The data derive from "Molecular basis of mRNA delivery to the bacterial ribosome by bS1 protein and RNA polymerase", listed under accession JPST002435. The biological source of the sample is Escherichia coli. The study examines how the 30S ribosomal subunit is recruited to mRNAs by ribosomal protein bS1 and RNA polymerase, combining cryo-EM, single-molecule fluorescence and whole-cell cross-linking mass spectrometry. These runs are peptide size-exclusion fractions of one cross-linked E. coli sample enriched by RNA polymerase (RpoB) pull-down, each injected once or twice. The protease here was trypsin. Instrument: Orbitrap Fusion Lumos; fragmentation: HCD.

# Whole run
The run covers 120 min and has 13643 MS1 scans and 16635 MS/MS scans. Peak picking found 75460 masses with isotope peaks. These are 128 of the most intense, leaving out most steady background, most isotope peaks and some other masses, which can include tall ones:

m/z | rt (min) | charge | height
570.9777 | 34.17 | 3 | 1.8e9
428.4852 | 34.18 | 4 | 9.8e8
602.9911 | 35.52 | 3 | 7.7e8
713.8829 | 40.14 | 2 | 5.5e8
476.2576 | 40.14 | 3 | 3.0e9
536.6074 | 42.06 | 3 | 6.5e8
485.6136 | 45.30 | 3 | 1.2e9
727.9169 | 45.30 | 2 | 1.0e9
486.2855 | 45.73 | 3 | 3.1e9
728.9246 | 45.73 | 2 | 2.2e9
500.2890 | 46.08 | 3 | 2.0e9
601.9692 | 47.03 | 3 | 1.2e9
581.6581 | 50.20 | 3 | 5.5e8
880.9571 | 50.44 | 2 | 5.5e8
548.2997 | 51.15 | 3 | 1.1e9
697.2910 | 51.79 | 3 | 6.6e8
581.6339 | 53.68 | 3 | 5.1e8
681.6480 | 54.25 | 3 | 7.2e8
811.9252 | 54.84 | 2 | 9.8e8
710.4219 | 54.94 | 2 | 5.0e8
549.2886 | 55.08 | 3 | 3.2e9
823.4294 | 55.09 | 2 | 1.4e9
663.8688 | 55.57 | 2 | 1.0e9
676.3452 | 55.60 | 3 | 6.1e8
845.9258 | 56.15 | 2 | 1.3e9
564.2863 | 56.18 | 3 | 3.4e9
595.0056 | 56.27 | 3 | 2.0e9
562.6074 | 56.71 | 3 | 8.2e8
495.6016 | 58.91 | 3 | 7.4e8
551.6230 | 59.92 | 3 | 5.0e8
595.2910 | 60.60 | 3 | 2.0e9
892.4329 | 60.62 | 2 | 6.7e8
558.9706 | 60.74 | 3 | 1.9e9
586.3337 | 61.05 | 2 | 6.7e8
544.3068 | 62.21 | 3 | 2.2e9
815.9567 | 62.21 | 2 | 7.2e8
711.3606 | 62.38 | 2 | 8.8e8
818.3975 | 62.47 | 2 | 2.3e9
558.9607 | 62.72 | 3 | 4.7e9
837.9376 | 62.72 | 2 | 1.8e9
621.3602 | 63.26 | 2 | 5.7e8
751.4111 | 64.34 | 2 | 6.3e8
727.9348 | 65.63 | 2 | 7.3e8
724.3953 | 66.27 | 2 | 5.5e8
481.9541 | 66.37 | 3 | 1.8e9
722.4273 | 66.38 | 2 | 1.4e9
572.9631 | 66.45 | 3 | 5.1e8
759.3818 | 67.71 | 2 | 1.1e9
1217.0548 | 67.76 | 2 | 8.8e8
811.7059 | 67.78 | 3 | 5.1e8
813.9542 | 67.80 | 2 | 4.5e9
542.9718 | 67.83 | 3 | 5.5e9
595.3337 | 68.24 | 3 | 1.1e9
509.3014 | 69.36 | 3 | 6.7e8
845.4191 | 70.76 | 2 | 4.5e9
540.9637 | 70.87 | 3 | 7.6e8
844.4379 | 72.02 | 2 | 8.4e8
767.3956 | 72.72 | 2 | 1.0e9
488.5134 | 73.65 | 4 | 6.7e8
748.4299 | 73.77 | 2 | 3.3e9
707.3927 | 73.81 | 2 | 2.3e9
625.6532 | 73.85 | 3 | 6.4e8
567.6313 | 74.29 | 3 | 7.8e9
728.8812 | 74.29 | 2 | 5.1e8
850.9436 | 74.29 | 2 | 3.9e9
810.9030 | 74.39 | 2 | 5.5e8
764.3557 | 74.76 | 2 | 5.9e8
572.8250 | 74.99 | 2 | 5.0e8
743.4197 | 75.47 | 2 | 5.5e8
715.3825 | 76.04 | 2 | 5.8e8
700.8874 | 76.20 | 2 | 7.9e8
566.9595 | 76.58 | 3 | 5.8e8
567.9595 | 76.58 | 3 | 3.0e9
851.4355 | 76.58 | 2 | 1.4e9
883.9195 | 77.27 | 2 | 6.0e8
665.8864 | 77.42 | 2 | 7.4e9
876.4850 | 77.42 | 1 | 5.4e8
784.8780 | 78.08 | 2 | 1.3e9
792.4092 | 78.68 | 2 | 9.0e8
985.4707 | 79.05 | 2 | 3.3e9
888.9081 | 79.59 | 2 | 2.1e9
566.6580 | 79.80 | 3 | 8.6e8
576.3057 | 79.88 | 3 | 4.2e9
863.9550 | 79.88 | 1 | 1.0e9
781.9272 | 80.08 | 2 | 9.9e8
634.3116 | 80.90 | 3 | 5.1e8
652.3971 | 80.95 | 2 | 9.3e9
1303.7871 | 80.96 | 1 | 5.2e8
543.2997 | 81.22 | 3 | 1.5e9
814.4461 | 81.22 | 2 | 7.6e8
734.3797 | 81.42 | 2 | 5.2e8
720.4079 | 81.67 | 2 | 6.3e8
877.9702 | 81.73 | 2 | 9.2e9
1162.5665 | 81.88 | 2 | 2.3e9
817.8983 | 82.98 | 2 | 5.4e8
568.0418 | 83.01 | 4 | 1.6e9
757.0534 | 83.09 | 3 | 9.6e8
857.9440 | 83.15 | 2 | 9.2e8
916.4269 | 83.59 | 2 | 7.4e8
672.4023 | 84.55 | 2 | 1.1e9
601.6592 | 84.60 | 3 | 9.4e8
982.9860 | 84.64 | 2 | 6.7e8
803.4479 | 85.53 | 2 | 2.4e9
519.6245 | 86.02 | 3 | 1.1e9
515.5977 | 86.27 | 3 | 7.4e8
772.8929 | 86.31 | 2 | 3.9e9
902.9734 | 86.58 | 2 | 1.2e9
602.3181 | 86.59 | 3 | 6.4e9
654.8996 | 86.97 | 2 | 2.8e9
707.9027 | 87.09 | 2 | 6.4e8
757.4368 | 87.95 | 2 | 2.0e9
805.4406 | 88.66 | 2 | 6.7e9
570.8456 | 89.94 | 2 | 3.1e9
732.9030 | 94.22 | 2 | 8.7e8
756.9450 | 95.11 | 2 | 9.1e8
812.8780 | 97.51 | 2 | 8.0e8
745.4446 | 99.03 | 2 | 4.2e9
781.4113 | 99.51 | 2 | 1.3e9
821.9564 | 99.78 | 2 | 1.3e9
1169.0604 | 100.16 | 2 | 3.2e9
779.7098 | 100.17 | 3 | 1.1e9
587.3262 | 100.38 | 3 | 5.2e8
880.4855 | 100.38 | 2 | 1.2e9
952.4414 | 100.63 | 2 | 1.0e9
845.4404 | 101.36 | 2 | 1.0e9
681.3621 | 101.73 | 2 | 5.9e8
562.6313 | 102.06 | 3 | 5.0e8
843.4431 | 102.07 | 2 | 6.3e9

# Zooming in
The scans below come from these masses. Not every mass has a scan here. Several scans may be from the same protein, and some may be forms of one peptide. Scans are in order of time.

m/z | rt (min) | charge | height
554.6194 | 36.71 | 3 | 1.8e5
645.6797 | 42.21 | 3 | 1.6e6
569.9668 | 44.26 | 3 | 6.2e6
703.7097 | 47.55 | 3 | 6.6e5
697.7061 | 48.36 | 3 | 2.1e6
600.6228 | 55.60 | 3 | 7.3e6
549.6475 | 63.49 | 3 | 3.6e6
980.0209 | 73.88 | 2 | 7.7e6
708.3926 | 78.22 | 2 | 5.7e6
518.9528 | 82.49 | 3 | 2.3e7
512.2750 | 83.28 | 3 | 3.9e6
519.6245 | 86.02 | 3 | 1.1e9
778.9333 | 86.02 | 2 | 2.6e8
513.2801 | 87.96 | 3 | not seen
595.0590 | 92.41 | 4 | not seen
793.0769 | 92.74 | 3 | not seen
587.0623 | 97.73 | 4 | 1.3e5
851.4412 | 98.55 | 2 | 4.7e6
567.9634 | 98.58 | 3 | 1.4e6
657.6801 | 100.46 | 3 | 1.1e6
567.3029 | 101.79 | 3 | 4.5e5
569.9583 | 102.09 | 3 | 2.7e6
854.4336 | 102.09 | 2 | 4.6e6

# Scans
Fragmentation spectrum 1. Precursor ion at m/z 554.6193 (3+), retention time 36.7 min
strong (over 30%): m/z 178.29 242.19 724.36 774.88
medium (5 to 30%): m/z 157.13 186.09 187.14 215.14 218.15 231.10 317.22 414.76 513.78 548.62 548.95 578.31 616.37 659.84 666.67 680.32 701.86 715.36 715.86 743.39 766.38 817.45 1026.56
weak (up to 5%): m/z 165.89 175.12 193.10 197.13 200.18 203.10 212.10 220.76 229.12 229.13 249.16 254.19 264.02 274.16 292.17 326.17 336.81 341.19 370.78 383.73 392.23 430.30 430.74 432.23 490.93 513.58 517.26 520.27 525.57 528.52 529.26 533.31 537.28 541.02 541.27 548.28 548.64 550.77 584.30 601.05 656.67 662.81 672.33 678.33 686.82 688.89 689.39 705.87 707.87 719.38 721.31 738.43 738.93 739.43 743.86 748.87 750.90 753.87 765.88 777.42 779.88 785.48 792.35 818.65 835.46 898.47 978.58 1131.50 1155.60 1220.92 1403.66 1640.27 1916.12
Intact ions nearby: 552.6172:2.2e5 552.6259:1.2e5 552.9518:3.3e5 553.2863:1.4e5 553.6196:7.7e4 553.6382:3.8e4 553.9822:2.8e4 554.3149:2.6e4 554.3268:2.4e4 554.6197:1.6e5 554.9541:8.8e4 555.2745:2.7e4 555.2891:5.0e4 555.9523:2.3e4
Putative peptide: ITEYEKD[Dehydrated]ANGELVAK (probable)
Peaks accounted for:
m/z 218.15: y2 +AK
m/z 317.22: y3 +V
m/z 430.30: y4 +L
m/z 616.37: y6 +GE
m/z 898.47: y9 +D[Dehydrated]AN
m/z 1026.56: y10 +K
m/z 513.78: y10 2+
m/z 1155.60: y11 +E
m/z 578.31: y11 2+
m/z 659.84: y12 2+ +Y
m/z 724.36: y13 2+ +E
m/z 774.88: y14 2+ +T
m/z 215.14: b2 +IT
m/z 715.36: y13-H2O 2+
m/z 765.88: y14-H2O 2+
m/z 766.38: y14-NH3 2+
m/z 197.13: b2-H2O
m/z 326.17: b3-H2O
m/z 187.14: a2
m/z 548.62: precursor-H2O 3+
m/z 186.09: AN internal
m/z 203.10: TE-CO internal
m/z 231.10: TE internal
m/z 548.95: precursor-H2O 3+ isotope
m/z 715.86: y13-H2O 2+ isotope

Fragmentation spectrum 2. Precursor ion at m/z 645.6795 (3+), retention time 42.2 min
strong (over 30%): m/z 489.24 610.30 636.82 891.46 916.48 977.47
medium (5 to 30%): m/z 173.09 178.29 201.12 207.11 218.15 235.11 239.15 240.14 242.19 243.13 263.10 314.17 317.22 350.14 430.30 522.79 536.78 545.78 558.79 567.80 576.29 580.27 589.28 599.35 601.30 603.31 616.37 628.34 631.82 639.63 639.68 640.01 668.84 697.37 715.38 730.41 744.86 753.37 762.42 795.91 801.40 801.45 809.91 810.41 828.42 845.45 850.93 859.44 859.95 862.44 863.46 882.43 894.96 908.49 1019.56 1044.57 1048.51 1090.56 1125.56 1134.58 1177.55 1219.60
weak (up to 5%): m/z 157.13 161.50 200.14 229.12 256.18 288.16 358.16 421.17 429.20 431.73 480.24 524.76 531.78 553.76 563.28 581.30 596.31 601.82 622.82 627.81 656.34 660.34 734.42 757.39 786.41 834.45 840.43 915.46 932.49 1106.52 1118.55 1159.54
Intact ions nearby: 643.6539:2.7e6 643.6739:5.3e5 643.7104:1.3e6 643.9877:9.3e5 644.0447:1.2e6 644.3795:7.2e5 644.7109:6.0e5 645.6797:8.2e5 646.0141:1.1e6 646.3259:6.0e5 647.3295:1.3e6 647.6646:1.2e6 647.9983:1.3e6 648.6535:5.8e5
Against scan 1, the neutral mass is about 273.18 Da heavier. Shared peaks include that scan's y2, y3, y4 and y6.
Putative peptide: VRITEYEKDANGELVAK (secure)
Peaks accounted for:
m/z 218.15: y2 +AK
m/z 317.22: y3 +V
m/z 430.30: y4 +L
m/z 616.37: y6 +GE
m/z 730.41: y7 +N
m/z 801.45: y8 +A
m/z 916.48: y9 +D
m/z 1044.57: y10 +K
m/z 522.79: y10 2+
m/z 668.84: y12 2+ +YE
m/z 840.43: y15 2+ +ITE
m/z 256.18: b2 +VR
m/z 599.35: b5 +ITE
m/z 762.42: b6 +Y
m/z 891.46: b7 +E
m/z 1019.56: b8 +K
m/z 1134.58: b9 +D
m/z 567.80: b9 2+
m/z 603.31: b10 2+ +A
m/z 660.34: b11 2+ +N
m/z 753.37: b13 2+ +GE
m/z 809.91: b14 2+ +L
m/z 859.44: b15 2+ +V
m/z 894.96: b16 2+ +A
m/z 200.14: y2-H2O
m/z 201.12: y2-NH3
m/z 239.15: b2-NH3
m/z 558.79: b9-H2O 2+
m/z 744.86: b13-NH3 2+
m/z 801.40: b14-NH3 2+
m/z 850.93: b15-NH3 2+
m/z 734.42: a6
m/z 639.68: precursor-H2O 3+
m/z 640.01: precursor-NH3 3+
m/z 243.13: EL internal
m/z 810.41: b14 2+ isotope
m/z 859.95: b15 2+ isotope

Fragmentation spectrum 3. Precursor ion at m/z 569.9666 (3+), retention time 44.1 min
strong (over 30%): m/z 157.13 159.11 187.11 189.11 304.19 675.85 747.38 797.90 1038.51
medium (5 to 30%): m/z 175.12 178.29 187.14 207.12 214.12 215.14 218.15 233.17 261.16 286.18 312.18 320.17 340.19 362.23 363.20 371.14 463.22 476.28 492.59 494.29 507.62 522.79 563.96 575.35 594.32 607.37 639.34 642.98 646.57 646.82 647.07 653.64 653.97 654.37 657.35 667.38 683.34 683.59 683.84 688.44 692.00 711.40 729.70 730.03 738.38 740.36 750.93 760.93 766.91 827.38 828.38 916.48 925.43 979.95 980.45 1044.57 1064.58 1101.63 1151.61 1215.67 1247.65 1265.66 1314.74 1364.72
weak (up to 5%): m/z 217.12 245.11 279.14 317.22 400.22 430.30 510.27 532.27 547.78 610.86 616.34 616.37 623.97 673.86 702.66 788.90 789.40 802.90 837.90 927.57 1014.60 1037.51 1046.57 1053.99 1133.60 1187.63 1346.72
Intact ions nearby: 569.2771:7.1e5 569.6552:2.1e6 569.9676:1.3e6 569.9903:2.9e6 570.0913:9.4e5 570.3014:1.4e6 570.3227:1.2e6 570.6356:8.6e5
Relative to scan 1, the neutral mass is about 46.04 Da heavier. The peaks in common include scan 1's b2, y2, y3, y4 and y6. Moved by the same mass, divided by the ion's charge: that scan's y13 2+ to 747.38, y14 2+ to 797.90.
Putative peptide: ITE[Methyl]YE[Methyl]KDANGELVAK (probable)
Peaks accounted for:
m/z 218.15: y2 +AK
m/z 317.22: y3 +V
m/z 159.11: y3 2+
m/z 430.30: y4 +L
m/z 616.37: y6 +GE
m/z 916.48: y9 +DAN
m/z 1044.57: y10 +K
m/z 522.79: y10 2+
m/z 1187.63: y11 +E[Methyl]
m/z 594.32: y11 2+
m/z 675.85: y12 2+ +Y
m/z 747.38: y13 2+ +E[Methyl]
m/z 797.90: y14 2+ +T
m/z 532.27: y14 3+
m/z 215.14: b2 +IT
m/z 738.38: y13-H2O 2+
m/z 788.90: y14-H2O 2+
m/z 789.40: y14-NH3 2+
m/z 340.19: b3-H2O
m/z 187.14: a2
m/z 563.96: precursor-H2O 3+

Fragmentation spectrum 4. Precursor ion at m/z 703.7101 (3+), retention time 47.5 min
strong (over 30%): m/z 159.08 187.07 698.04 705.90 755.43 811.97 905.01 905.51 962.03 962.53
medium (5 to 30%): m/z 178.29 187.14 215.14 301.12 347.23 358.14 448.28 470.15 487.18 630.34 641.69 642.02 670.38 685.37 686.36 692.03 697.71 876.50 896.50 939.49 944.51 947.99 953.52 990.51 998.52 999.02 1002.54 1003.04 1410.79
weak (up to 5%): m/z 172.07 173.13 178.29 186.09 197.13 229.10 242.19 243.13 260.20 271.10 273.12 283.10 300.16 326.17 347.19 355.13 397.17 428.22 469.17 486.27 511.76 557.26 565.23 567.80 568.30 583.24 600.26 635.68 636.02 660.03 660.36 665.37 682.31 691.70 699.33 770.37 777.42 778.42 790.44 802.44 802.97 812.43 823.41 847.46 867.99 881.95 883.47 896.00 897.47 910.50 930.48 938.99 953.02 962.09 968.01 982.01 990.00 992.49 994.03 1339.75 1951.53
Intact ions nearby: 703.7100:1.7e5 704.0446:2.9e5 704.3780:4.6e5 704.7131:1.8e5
Compared with scan 3, the neutral mass is about 401.23 Da heavier. Recurring here: that scan's b2. Moved by the same mass, divided by the ion's charge: scan 3's y13 2+ to 947.99 (y17 2+ here), y14 2+ to 998.52 (y18 2+ here).
Putative peptide: ITEYEKDANGELVAKTSLK (probable)
Peaks accounted for:
m/z 260.20: y2 +LK
m/z 347.23: y3 +S
m/z 448.28: y4 +T
m/z 883.47: y16 2+
m/z 947.99: y17 2+ +E
m/z 998.52: y18 2+ +T
m/z 215.14: b2 +IT
m/z 881.95: b16 2+
m/z 982.01: b18 2+ +SL
m/z 242.19: y2-H2O
m/z 938.99: y17-H2O 2+
m/z 939.49: y17-NH3 2+
m/z 990.00: y18-NH3 2+
m/z 197.13: b2-H2O
m/z 326.17: b3-H2O
m/z 187.14: a2
m/z 697.71: precursor-H2O 3+
m/z 698.04: precursor-NH3 3+
m/z 990.51: y18-NH3 2+ isotope
m/z 999.02: y18 2+ isotope

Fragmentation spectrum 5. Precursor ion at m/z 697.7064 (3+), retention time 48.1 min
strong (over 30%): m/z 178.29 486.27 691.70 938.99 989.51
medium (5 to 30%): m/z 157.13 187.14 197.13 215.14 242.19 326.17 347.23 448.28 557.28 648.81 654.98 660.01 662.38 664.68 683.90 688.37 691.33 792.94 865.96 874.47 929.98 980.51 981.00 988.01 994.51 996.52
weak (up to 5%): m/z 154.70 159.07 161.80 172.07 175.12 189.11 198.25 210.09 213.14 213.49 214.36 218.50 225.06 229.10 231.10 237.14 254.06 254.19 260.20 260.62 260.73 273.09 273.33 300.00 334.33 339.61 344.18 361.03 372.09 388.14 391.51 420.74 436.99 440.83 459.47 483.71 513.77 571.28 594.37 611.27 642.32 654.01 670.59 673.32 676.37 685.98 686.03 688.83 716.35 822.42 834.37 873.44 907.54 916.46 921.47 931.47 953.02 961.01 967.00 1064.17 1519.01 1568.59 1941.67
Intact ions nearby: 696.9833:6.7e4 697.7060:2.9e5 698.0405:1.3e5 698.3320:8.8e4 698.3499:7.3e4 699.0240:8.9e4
Putative peptide: ITEYEKD[Dehydrated]ANGELVAKTSLK (outside chance); ITEYE[Dehydrated]KDANGELVAKTSLK (outside chance); ITEYEKDANGE[Dehydrated]LVAKTSLK (outside chance)
The doubt is over which residue is modified.
Peaks accounted for, assuming the first:
m/z 260.20: y2 +LK
m/z 347.23: y3 +S
m/z 448.28: y4 +T
m/z 792.94: y15 2+
m/z 874.47: y16 2+ +Y
m/z 938.99: y17 2+ +E
m/z 989.51: y18 2+ +T
m/z 660.01: y18 3+
m/z 215.14: b2 +IT
m/z 344.18: b3 +E
m/z 673.32: b12 2+
m/z 822.42: b15 2+ +VAK
m/z 916.46: b17 2+ +TS
m/z 242.19: y2-H2O
m/z 865.96: y16-NH3 2+
m/z 929.98: y17-H2O 2+
m/z 980.51: y18-H2O 2+
m/z 981.00: y18-NH3 2+
m/z 197.13: b2-H2O
m/z 326.17: b3-H2O
m/z 187.14: a2
m/z 691.70: precursor-H2O 3+
m/z 172.07: NG internal
m/z 231.10: TE internal

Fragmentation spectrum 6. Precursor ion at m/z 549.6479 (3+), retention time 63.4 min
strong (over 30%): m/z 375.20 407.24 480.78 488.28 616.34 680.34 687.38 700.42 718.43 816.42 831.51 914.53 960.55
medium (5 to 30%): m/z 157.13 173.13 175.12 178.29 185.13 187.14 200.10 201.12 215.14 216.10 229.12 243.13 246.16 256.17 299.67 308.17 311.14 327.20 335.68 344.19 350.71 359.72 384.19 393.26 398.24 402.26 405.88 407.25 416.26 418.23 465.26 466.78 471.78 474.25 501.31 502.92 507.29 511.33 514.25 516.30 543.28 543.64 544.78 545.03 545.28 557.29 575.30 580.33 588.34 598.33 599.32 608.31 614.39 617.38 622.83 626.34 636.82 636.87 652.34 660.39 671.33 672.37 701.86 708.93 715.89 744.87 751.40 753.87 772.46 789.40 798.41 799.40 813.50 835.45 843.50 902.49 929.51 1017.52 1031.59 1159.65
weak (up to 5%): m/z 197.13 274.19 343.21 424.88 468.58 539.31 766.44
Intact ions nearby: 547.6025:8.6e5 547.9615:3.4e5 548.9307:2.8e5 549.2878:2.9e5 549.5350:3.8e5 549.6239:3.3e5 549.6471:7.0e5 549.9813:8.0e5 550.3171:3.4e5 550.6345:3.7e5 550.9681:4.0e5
Putative peptide: AVHVPLTLEAQLEAR (secure)
Peaks accounted for:
m/z 175.12: y1 +R
m/z 246.16: y2 +A
m/z 375.20: y3 +E
m/z 488.28: y4 +L
m/z 616.34: y5 +Q
m/z 687.38: y6 +A
m/z 344.19: y6 2+
m/z 816.42: y7 +E
m/z 929.51: y8 +L
m/z 465.26: y8 2+
m/z 308.17: b3 +AVH
m/z 407.24: b4 +V
m/z 617.38: b6 +PL
m/z 718.43: b7 +T
m/z 359.72: b7 2+
m/z 831.51: b8 +L
m/z 416.26: b8 2+
m/z 960.55: b9 +E
m/z 480.78: b9 2+
m/z 1031.59: b10 +A
m/z 516.30: b10 2+
m/z 1159.65: b11 +Q
m/z 580.33: b11 2+
m/z 636.87: b12 2+ +L
m/z 598.33: y5-H2O
m/z 599.32: y5-NH3
m/z 299.67: y5-H2O 2+
m/z 335.68: y6-NH3 2+
m/z 798.41: y7-H2O
m/z 799.40: y7-NH3
m/z 700.42: b7-H2O
m/z 350.71: b7-H2O 2+
m/z 813.50: b8-H2O
m/z 407.25: b8-H2O 2+
m/z 471.78: b9-H2O 2+
m/z 507.29: b10-H2O 2+
m/z 543.64: precursor-H2O 3+
m/z 187.14: LT-CO internal
m/z 197.13: VP internal
m/z 200.10: AQ internal
m/z 215.14: LT internal
m/z 243.13: LE internal

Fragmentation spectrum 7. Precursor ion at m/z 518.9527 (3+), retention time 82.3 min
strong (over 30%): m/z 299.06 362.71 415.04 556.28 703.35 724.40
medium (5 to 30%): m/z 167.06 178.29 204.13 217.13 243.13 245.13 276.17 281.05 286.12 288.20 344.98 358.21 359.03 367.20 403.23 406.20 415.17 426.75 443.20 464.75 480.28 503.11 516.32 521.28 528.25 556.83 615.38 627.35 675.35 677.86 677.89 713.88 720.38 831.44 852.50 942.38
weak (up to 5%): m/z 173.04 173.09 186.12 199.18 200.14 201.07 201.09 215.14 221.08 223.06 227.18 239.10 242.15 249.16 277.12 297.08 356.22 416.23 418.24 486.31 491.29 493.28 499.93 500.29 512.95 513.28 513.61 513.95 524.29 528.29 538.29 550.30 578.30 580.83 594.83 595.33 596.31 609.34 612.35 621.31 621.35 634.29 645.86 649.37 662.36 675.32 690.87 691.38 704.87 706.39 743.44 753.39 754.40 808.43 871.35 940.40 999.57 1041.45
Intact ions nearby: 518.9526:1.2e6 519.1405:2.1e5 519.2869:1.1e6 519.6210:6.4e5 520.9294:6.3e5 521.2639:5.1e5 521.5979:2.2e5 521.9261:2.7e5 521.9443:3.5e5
Putative peptide: unassigned

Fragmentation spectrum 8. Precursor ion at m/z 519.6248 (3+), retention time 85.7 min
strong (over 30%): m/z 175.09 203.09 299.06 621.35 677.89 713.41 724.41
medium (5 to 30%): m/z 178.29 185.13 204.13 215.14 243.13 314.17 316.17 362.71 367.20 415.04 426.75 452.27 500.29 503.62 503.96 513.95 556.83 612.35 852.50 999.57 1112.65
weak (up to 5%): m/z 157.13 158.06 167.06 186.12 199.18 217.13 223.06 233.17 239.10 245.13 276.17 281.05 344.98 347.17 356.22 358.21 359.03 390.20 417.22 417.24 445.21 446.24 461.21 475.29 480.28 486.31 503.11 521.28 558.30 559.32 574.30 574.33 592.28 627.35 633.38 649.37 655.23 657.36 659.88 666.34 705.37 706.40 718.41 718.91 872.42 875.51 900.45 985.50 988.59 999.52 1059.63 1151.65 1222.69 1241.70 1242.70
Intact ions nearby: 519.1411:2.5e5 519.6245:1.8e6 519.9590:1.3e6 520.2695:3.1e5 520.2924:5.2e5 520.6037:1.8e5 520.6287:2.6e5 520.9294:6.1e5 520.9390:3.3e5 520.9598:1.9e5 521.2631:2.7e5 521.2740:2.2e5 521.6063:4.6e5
Putative peptide: MALELFKPFIYGK (secure)
Peaks accounted for:
m/z 204.13: y2 +GK
m/z 367.20: y3 +Y
m/z 480.28: y4 +I
m/z 627.35: y5 +F
m/z 724.41: y6 +P
m/z 362.71: y6 2+
m/z 852.50: y7 +K
m/z 426.75: y7 2+
m/z 999.57: y8 +F
m/z 500.29: y8 2+
m/z 1112.65: y9 +L
m/z 556.83: y9 2+
m/z 1241.70: y10 +E
m/z 621.35: y10 2+
m/z 677.89: y11 2+ +L
m/z 452.27: y11 3+
m/z 713.41: y12 2+ +A
m/z 203.09: b2 +MA
m/z 316.17: b3 +L
m/z 445.21: b4 +E
m/z 558.30: b5 +L
m/z 705.37: b6 +F
m/z 417.24: b7 2+ +K
m/z 186.12: y2-H2O
m/z 612.35: y10-H2O 2+
m/z 175.09: a2
m/z 417.22: a4
m/z 513.95: precursor-NH3 3+
m/z 157.13: AL-CO internal
m/z 185.13: AL internal
m/z 215.14: LE-CO internal
m/z 217.13: PF-CO internal
m/z 243.13: LE internal
m/z 245.13: PF internal
m/z 276.17: FK internal
m/z 314.17: ALE internal
m/z 356.22: LEL internal
m/z 358.21: PFI internal
m/z 390.20: ELF internal
m/z 486.31: LFKP internal
m/z 521.28: PFIY internal
m/z 1242.70: y10 isotope

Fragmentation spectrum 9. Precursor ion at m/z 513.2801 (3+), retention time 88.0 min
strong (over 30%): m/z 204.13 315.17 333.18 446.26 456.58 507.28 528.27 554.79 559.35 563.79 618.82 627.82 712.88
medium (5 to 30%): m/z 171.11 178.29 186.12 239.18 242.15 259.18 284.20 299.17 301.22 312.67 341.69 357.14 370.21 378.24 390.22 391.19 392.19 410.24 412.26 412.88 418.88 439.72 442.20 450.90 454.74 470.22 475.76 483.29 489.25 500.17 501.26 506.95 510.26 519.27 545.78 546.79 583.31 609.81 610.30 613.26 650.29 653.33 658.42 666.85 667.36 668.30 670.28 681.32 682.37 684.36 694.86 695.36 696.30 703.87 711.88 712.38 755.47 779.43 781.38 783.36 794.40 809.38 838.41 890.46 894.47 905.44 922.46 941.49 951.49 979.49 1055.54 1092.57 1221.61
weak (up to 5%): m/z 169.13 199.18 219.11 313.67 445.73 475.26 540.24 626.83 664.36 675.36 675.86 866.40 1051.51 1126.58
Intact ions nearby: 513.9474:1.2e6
Putative peptide: LGIQAFEPVLIEGK with an aluminium ion in place of three protons (+23.958 Da); the site is not settled (probable)
Peaks accounted for:
m/z 204.13: y2 +GK
m/z 333.18: y3 +E
m/z 446.26: y4 +I
m/z 559.35: y5 +L
m/z 658.42: y6 +V
m/z 755.47: y7 +P
m/z 378.24: y7 2+
m/z 454.74: y8 2+ +E[Cation:Al]
m/z 1055.54: y9 +F
m/z 528.27: y9 2+
m/z 1126.58: y10 +A
m/z 563.79: y10 2+
m/z 627.82: y11 2+ +Q
m/z 418.88: y11 3+
m/z 684.36: y12 2+ +I
m/z 456.58: y12 3+
m/z 712.88: y13 2+ +G
m/z 171.11: b2 +LG
m/z 284.20: b3 +I
m/z 412.26: b4 +Q
m/z 483.29: b5 +A
m/z 783.36: b7 +FE[Cation:Al]
m/z 979.49: b9 +PV
m/z 1092.57: b10 +L
m/z 186.12: y2-H2O
m/z 315.17: y3-H2O
m/z 890.46: y8-H2O
m/z 445.73: y8-H2O 2+
m/z 519.27: y9-H2O 2+
m/z 554.79: y10-H2O 2+
m/z 618.82: y11-H2O 2+
m/z 675.36: y12-H2O 2+
m/z 703.87: y13-H2O 2+
m/z 951.49: a9
m/z 507.28: precursor-H2O 3+
m/z 219.11: AF internal
m/z 242.15: IQ internal
m/z 299.17: GIQ internal
m/z 370.21: GIQA internal
m/z 500.17: QAFE[Cation:Al] internal
m/z 675.86: y12-H2O 2+ isotope

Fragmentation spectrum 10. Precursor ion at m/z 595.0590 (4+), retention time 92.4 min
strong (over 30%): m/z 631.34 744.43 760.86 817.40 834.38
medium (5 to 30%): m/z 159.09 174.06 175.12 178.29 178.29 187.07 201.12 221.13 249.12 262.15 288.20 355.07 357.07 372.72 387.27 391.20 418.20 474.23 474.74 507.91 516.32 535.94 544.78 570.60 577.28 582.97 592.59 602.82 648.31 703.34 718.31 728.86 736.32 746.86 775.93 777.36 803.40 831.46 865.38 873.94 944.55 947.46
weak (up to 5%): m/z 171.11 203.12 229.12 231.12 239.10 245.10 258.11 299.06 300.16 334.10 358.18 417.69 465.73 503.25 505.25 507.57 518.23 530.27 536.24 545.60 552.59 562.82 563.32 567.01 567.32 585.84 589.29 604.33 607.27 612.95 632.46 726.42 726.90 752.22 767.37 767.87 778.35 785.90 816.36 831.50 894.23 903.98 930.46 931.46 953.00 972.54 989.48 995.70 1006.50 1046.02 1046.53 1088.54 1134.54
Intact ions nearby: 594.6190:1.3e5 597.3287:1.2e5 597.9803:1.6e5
Putative peptide: KM[Oxidation]VEREEAVVW[Dioxidation]DILDEVIR (probable)
Peaks accounted for:
m/z 175.12: y1 +R
m/z 288.20: y2 +I
m/z 387.27: y3 +V
m/z 516.32: y4 +E
m/z 631.34: y5 +D
m/z 744.43: y6 +L
m/z 372.72: y6 2+
m/z 972.54: y8 +DI
m/z 989.48: b8
m/z 1088.54: b9 +V
m/z 544.78: b9 2+
m/z 703.34: b11 2+ +VW[Dioxidation]
m/z 760.86: b12 2+ +D
m/z 507.57: b12 3+
m/z 817.40: b13 2+ +I
m/z 873.94: b14 2+ +L
m/z 582.97: b14 3+
m/z 931.46: b15 2+ +D
m/z 726.42: y6-H2O
m/z 785.90: y13-H2O 2+
m/z 358.18: b3-NH3
m/z 171.11: AV internal
m/z 201.12: VE-CO internal
m/z 229.12: VE internal
m/z 300.16: EAV internal
m/z 334.10: W[Dioxidation]D internal
m/z 159.09: W immonium
m/z 507.91: b12 3+ isotope

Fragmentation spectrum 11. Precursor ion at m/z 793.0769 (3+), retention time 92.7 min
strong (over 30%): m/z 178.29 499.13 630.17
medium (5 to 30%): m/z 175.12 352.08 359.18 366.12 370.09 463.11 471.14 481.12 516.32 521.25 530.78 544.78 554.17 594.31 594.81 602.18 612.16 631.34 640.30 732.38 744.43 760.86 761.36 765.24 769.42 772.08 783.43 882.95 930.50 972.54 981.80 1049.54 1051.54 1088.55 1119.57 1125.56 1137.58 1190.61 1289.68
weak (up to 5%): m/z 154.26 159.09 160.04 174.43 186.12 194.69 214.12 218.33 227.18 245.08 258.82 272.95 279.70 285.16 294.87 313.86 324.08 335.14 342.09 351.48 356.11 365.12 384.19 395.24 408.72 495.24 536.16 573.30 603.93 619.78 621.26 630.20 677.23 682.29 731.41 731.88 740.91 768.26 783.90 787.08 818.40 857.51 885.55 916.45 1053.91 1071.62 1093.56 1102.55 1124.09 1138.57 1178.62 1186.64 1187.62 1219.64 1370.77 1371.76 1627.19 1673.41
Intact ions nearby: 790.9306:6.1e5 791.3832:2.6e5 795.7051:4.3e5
Same neutral mass as scan 10, in a different charge state and at about the same time. The peaks in common include that scan's b9, b9 2+, b12 2+, y1, y4, y5, y6 and y8.
Putative peptide: KM[Oxidation]VEREEAVVW[Dioxidation]DILDEVIR (probable)
Peaks accounted for:
m/z 175.12: y1 +R
m/z 516.32: y4 +EVI
m/z 631.34: y5 +D
m/z 744.43: y6 +L
m/z 857.51: y7 +I
m/z 972.54: y8 +D
m/z 1190.61: y9 +W[Dioxidation]
m/z 1289.68: y10 +V
m/z 1051.54: y17 2+
m/z 495.24: b8 2+
m/z 1088.55: b9 +V
m/z 544.78: b9 2+
m/z 1187.62: b10 +V
m/z 594.31: b10 2+
m/z 760.86: b12 2+ +W[Dioxidation]D
m/z 787.08: precursor-H2O 3+
m/z 159.09: W immonium
m/z 594.81: b10 2+ isotope
m/z 761.36: b12 2+ isotope

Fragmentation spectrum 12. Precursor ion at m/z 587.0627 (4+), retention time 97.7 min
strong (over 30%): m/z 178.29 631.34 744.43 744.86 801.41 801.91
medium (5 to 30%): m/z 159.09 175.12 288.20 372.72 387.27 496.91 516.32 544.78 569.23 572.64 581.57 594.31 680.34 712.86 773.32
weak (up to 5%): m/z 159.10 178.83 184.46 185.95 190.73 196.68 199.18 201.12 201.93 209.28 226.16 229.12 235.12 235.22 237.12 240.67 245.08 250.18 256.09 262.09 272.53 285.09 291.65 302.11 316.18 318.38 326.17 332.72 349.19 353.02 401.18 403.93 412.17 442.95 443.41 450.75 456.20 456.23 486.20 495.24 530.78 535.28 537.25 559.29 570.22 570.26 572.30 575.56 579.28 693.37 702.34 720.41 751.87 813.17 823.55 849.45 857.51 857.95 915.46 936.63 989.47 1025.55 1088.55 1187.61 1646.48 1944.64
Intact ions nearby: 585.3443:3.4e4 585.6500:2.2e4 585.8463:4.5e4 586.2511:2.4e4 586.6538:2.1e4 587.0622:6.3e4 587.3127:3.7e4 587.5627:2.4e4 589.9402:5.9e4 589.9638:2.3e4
Relative to scan 10, this peptide measures about 31.99 Da lighter. Recurring here: that scan's b9 2+, y1, y2, y3, y4, y5, y6 and y6 2+. Moved by the same mass, divided by the ion's charge: scan 10's b12 2+ to 744.86, b12 3+ to 496.91, b13 2+ to 801.41, b14 2+ to 857.95, b14 3+ to 572.30.
Putative peptide: KM[Oxidation]VEREEAVVWDILDEVIR (secure)
Peaks accounted for:
m/z 175.12: y1 +R
m/z 288.20: y2 +I
m/z 387.27: y3 +V
m/z 516.32: y4 +E
m/z 631.34: y5 +D
m/z 316.18: y5 2+
m/z 744.43: y6 +L
m/z 372.72: y6 2+
m/z 857.51: y7 +I
m/z 989.47: b8
m/z 495.24: b8 2+
m/z 1088.55: b9 +V
m/z 544.78: b9 2+
m/z 1187.61: b10 +V
m/z 594.31: b10 2+
m/z 744.86: b12 2+ +WD
m/z 496.91: b12 3+
m/z 801.41: b13 2+ +I
m/z 857.95: b14 2+ +L
m/z 572.30: b14 3+
m/z 915.46: b15 2+ +D
m/z 201.12: VE-CO internal
m/z 229.12: VE internal
m/z 245.08: DE internal
m/z 302.11: WD internal
m/z 401.18: VWD internal
m/z 159.09: W immonium
m/z 801.91: b13 2+ isotope

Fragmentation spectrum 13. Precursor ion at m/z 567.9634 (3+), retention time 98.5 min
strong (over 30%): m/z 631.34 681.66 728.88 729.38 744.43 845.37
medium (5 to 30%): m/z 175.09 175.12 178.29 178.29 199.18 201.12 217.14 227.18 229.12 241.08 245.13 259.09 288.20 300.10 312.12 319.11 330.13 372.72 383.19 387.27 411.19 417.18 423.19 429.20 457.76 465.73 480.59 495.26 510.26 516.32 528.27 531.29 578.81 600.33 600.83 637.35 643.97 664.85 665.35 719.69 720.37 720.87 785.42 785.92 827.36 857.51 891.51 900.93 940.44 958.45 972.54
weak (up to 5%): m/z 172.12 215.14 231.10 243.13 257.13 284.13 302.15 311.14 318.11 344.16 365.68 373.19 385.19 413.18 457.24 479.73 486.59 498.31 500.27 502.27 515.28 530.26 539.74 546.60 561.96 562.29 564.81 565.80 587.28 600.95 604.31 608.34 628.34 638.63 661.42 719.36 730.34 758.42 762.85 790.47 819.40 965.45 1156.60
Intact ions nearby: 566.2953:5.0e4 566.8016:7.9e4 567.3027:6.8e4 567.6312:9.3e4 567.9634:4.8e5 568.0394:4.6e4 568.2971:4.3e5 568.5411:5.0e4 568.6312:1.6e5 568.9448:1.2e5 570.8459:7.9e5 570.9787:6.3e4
Compared with scan 12, this peptide measures about 643.35 Da lighter. The peaks in common include scan 12's y1, y2, y3, y4, y5, y6, y6 2+ and y7.
Putative peptide: EEAVVW[Oxidation]DILDEVIR (probable)
Peaks accounted for:
m/z 175.12: y1 +R
m/z 288.20: y2 +I
m/z 387.27: y3 +V
m/z 516.32: y4 +E
m/z 631.34: y5 +D
m/z 744.43: y6 +L
m/z 372.72: y6 2+
m/z 857.51: y7 +I
m/z 972.54: y8 +D
m/z 637.35: y10 2+ +VW[Oxidation]
m/z 259.09: b2 +EE
m/z 330.13: b3 +A
m/z 429.20: b4 +V
m/z 528.27: b5 +V
m/z 730.34: b6 +W[Oxidation]
m/z 845.37: b7 +D
m/z 958.45: b8 +I
m/z 498.31: y4-H2O
m/z 1156.60: y9-H2O
m/z 578.81: y9-H2O 2+
m/z 628.34: y10-H2O 2+
m/z 241.08: b2-H2O
m/z 312.12: b3-H2O
m/z 411.19: b4-H2O
m/z 510.26: b5-H2O
m/z 827.36: b7-H2O
m/z 940.44: b8-H2O
m/z 231.10: a2
m/z 500.27: a5
m/z 561.96: precursor-H2O 3+
m/z 562.29: precursor-NH3 3+
m/z 199.18: IL-CO internal
m/z 201.12: DI-CO internal
m/z 227.18: IL internal
m/z 229.12: DI internal
m/z 302.15: VW[Oxidation] internal
m/z 318.11: W[Oxidation]D internal
m/z 417.18: VW[Oxidation]D internal
m/z 530.26: VW[Oxidation]DI internal

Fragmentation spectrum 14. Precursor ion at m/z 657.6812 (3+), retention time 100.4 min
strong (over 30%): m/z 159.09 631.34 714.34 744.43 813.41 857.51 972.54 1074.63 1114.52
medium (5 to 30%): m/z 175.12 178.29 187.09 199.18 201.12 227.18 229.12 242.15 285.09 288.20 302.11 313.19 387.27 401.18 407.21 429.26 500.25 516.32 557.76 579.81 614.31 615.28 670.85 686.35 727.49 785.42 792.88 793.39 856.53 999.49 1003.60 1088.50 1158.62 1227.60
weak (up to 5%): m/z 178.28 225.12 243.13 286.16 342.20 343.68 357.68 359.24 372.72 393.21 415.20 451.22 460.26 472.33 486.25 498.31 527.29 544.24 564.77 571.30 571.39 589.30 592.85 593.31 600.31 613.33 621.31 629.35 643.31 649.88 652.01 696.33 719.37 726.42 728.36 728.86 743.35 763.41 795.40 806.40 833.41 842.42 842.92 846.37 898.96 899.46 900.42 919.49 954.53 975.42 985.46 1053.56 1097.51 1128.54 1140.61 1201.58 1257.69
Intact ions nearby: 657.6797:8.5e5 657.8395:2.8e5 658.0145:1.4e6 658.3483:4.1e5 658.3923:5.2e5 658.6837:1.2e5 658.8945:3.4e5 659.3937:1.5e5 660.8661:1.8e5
Compared with scan 13, the neutral mass is about 269.15 Da heavier. The peaks in common include that scan's y2, y3, y4, y5, y6, y6 2+, y7 and y8. Moved by the same mass: scan 13's b6 to 999.49 (b8 here), b7 to 1114.52 (b9 here), b8 to 1227.60 (b10 here).
Putative peptide: EREEAVVWDILDEVIR (secure)
Peaks accounted for:
m/z 175.12: y1 +R
m/z 288.20: y2 +I
m/z 387.27: y3 +V
m/z 516.32: y4 +E
m/z 631.34: y5 +D
m/z 744.43: y6 +L
m/z 372.72: y6 2+
m/z 857.51: y7 +I
m/z 429.26: y7 2+
m/z 972.54: y8 +D
m/z 1158.62: y9 +W
m/z 579.81: y9 2+
m/z 1257.69: y10 +V
m/z 629.35: y10 2+
m/z 415.20: b3 +ERE
m/z 544.24: b4 +E
m/z 615.28: b5 +A
m/z 714.34: b6 +V
m/z 357.68: b6 2+
m/z 813.41: b7 +V
m/z 407.21: b7 2+
m/z 999.49: b8 +W
m/z 500.25: b8 2+
m/z 1114.52: b9 +D
m/z 557.76: b9 2+
m/z 1227.60: b10 +I
m/z 614.31: b10 2+
m/z 670.85: b11 2+ +L
m/z 728.36: b12 2+ +D
m/z 792.88: b13 2+ +E
m/z 842.42: b14 2+ +V
m/z 898.96: b15 2+ +I
m/z 498.31: y4-H2O
m/z 613.33: y5-H2O
m/z 726.42: y6-H2O
m/z 954.53: y8-H2O
m/z 1140.61: y9-H2O
m/z 571.30: y9-NH3 2+
m/z 696.33: b6-H2O
m/z 795.40: b7-H2O
m/z 833.41: b14-H2O 2+
m/z 686.35: a6
m/z 785.42: a7
m/z 199.18: IL-CO internal
m/z 201.12: DI-CO internal
m/z 227.18: IL internal
m/z 229.12: DI internal
m/z 286.16: VW internal
m/z 302.11: WD internal
m/z 342.20: DIL internal
m/z 401.18: VWD internal
m/z 159.09: W immonium
m/z 728.86: b12 2+ isotope
m/z 793.39: b13 2+ isotope
m/z 842.92: b14 2+ isotope
m/z 899.46: b15 2+ isotope

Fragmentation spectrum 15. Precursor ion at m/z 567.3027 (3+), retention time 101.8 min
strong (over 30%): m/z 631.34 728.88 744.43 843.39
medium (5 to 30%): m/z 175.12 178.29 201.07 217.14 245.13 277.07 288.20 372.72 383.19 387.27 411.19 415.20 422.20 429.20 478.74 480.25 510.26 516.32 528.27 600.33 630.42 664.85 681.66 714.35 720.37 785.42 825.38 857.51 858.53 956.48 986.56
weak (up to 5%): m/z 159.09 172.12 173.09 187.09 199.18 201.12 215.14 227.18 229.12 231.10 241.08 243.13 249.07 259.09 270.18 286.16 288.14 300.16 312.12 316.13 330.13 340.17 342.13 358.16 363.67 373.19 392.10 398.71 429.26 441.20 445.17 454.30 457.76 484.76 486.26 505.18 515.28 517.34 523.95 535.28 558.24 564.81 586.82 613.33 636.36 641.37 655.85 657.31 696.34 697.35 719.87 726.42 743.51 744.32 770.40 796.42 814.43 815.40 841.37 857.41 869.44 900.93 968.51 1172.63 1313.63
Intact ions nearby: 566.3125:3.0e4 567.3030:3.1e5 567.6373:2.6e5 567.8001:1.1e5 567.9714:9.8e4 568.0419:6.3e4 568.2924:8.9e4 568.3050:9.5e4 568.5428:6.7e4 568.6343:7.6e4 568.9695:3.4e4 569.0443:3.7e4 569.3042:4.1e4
Putative peptide: no peptide assigned

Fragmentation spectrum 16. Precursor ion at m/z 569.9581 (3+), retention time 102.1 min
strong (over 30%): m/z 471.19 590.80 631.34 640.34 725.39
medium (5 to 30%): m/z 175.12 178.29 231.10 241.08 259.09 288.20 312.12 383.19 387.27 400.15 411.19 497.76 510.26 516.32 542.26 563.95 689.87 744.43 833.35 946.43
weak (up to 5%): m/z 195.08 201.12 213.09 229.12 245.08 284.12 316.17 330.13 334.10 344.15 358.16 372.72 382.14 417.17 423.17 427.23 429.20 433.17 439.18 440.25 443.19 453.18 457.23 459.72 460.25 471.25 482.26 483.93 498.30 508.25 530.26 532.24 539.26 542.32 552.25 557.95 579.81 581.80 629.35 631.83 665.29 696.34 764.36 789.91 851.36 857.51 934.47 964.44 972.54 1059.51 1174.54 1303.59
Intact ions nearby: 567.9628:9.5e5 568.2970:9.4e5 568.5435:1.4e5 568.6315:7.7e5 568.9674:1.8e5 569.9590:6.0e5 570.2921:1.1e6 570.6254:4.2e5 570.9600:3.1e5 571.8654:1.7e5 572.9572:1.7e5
Relative to scan 13, this peptide measures about 5.98 Da heavier. The peaks in common include that scan's y1, y2, y3, y4, y5, y6, y6 2+ and y7. Shifted by that mass, divided by the ion's charge: scan 13's b7 to 851.36, b8 to 964.44, y10 2+ to 640.34.
Putative peptide: EEAVVWDILDEVIR and a sodium ion in place of a proton (+21.982 Da), position not fixed by the fragments (probable)
Peaks accounted for:
m/z 175.12: y1 +R
m/z 288.20: y2 +I
m/z 387.27: y3 +V
m/z 516.32: y4 +E
m/z 631.34: y5 +D
m/z 316.17: y5 2+
m/z 744.43: y6 +L
m/z 372.72: y6 2+
m/z 857.51: y7 +I
m/z 497.76: y8 2+ +D[Cation:Na]
m/z 590.80: y9 2+ +W
m/z 640.34: y10 2+ +V
m/z 689.87: y11 2+ +V
m/z 460.25: y11 3+
m/z 725.39: y12 2+ +A
m/z 483.93: y12 3+
m/z 789.91: y13 2+ +E
m/z 259.09: b2 +EE
m/z 330.13: b3 +A
m/z 429.20: b4 +V
m/z 851.36: b7 +VWD[Cation:Na]
m/z 964.44: b8 +I
m/z 498.30: y4-H2O
m/z 581.80: y9-H2O 2+
m/z 241.08: b2-H2O
m/z 312.12: b3-H2O
m/z 411.19: b4-H2O
m/z 510.26: b5-H2O
m/z 696.34: b6-H2O
m/z 833.35: b7-H2O
m/z 946.43: b8-H2O
m/z 1059.51: b9-H2O
m/z 1174.54: b10-H2O
m/z 1303.59: b11-H2O
m/z 231.10: a2
m/z 563.95: precursor-H2O 3+
m/z 201.12: LD-CO internal
m/z 229.12: LD internal
m/z 245.08: DE internal
m/z 344.15: DEV internal
m/z 358.16: LDE internal
m/z 423.17: VWD[Cation:Na] internal
m/z 457.23: LDEV internal
m/z 471.25: ILDE internal

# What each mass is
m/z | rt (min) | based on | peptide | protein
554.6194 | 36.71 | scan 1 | ITEYEKD[Dehydrated]ANGELVAK | rpoC
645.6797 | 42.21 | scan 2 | VRITEYEKDANGELVAK | rpoC
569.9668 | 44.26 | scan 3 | ITE[Methyl]YE[Methyl]KDANGELVAK | rpoC
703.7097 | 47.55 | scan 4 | ITEYEKDANGELVAKTSLK | rpoC
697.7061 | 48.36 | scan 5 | ITEYEKD[Dehydrated]ANGELVAKTSLK (only a guess) | rpoC, if the peptide is right
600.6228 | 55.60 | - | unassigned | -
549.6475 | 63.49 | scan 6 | AVHVPLTLEAQLEAR | rpoC
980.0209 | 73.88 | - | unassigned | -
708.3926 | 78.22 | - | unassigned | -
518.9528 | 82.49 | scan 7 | unassigned | -
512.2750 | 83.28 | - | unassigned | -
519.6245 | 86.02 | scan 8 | MALELFKPFIYGK | rpoC
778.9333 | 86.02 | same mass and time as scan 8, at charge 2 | MALELFKPFIYGK | rpoC
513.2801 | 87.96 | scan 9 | LGIQAFEPVLIEGK, carrying an aluminium ion in place of three protons (+23.958 Da) at an undetermined site | rpoC
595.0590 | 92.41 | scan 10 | KM[Oxidation]VEREEAVVW[Dioxidation]DILDEVIR | rpoC
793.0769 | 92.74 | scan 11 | KM[Oxidation]VEREEAVVW[Dioxidation]DILDEVIR | rpoC
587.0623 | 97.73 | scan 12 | KM[Oxidation]VEREEAVVWDILDEVIR | rpoC
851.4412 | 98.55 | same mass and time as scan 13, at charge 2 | EEAVVW[Oxidation]DILDEVIR | rpoC
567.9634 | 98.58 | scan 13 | EEAVVW[Oxidation]DILDEVIR | rpoC
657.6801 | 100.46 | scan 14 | EREEAVVWDILDEVIR | rpoC
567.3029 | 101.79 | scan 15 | unassigned | -
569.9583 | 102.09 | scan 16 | EEAVVWDILDEVIR plus a sodium ion in place of a proton (+21.982 Da), site not determined | rpoC
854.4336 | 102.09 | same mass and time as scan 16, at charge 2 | EEAVVWDILDEVIR, carrying a sodium ion in place of a proton (+21.982 Da) at an undetermined site | rpoC

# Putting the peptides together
- Scans 1, 2, 3, 4, 6, 8, 9, 10, 11, 12, 13, 14 and 16: 9 peptides of DNA-directed RNA polymerase subunit beta' (rpoC, P0A8T8). These scans cover residues 372-384, 399-417, 432-445, 467-481 and 550-570 of its 1407 residues. Scan 5 may belong here too.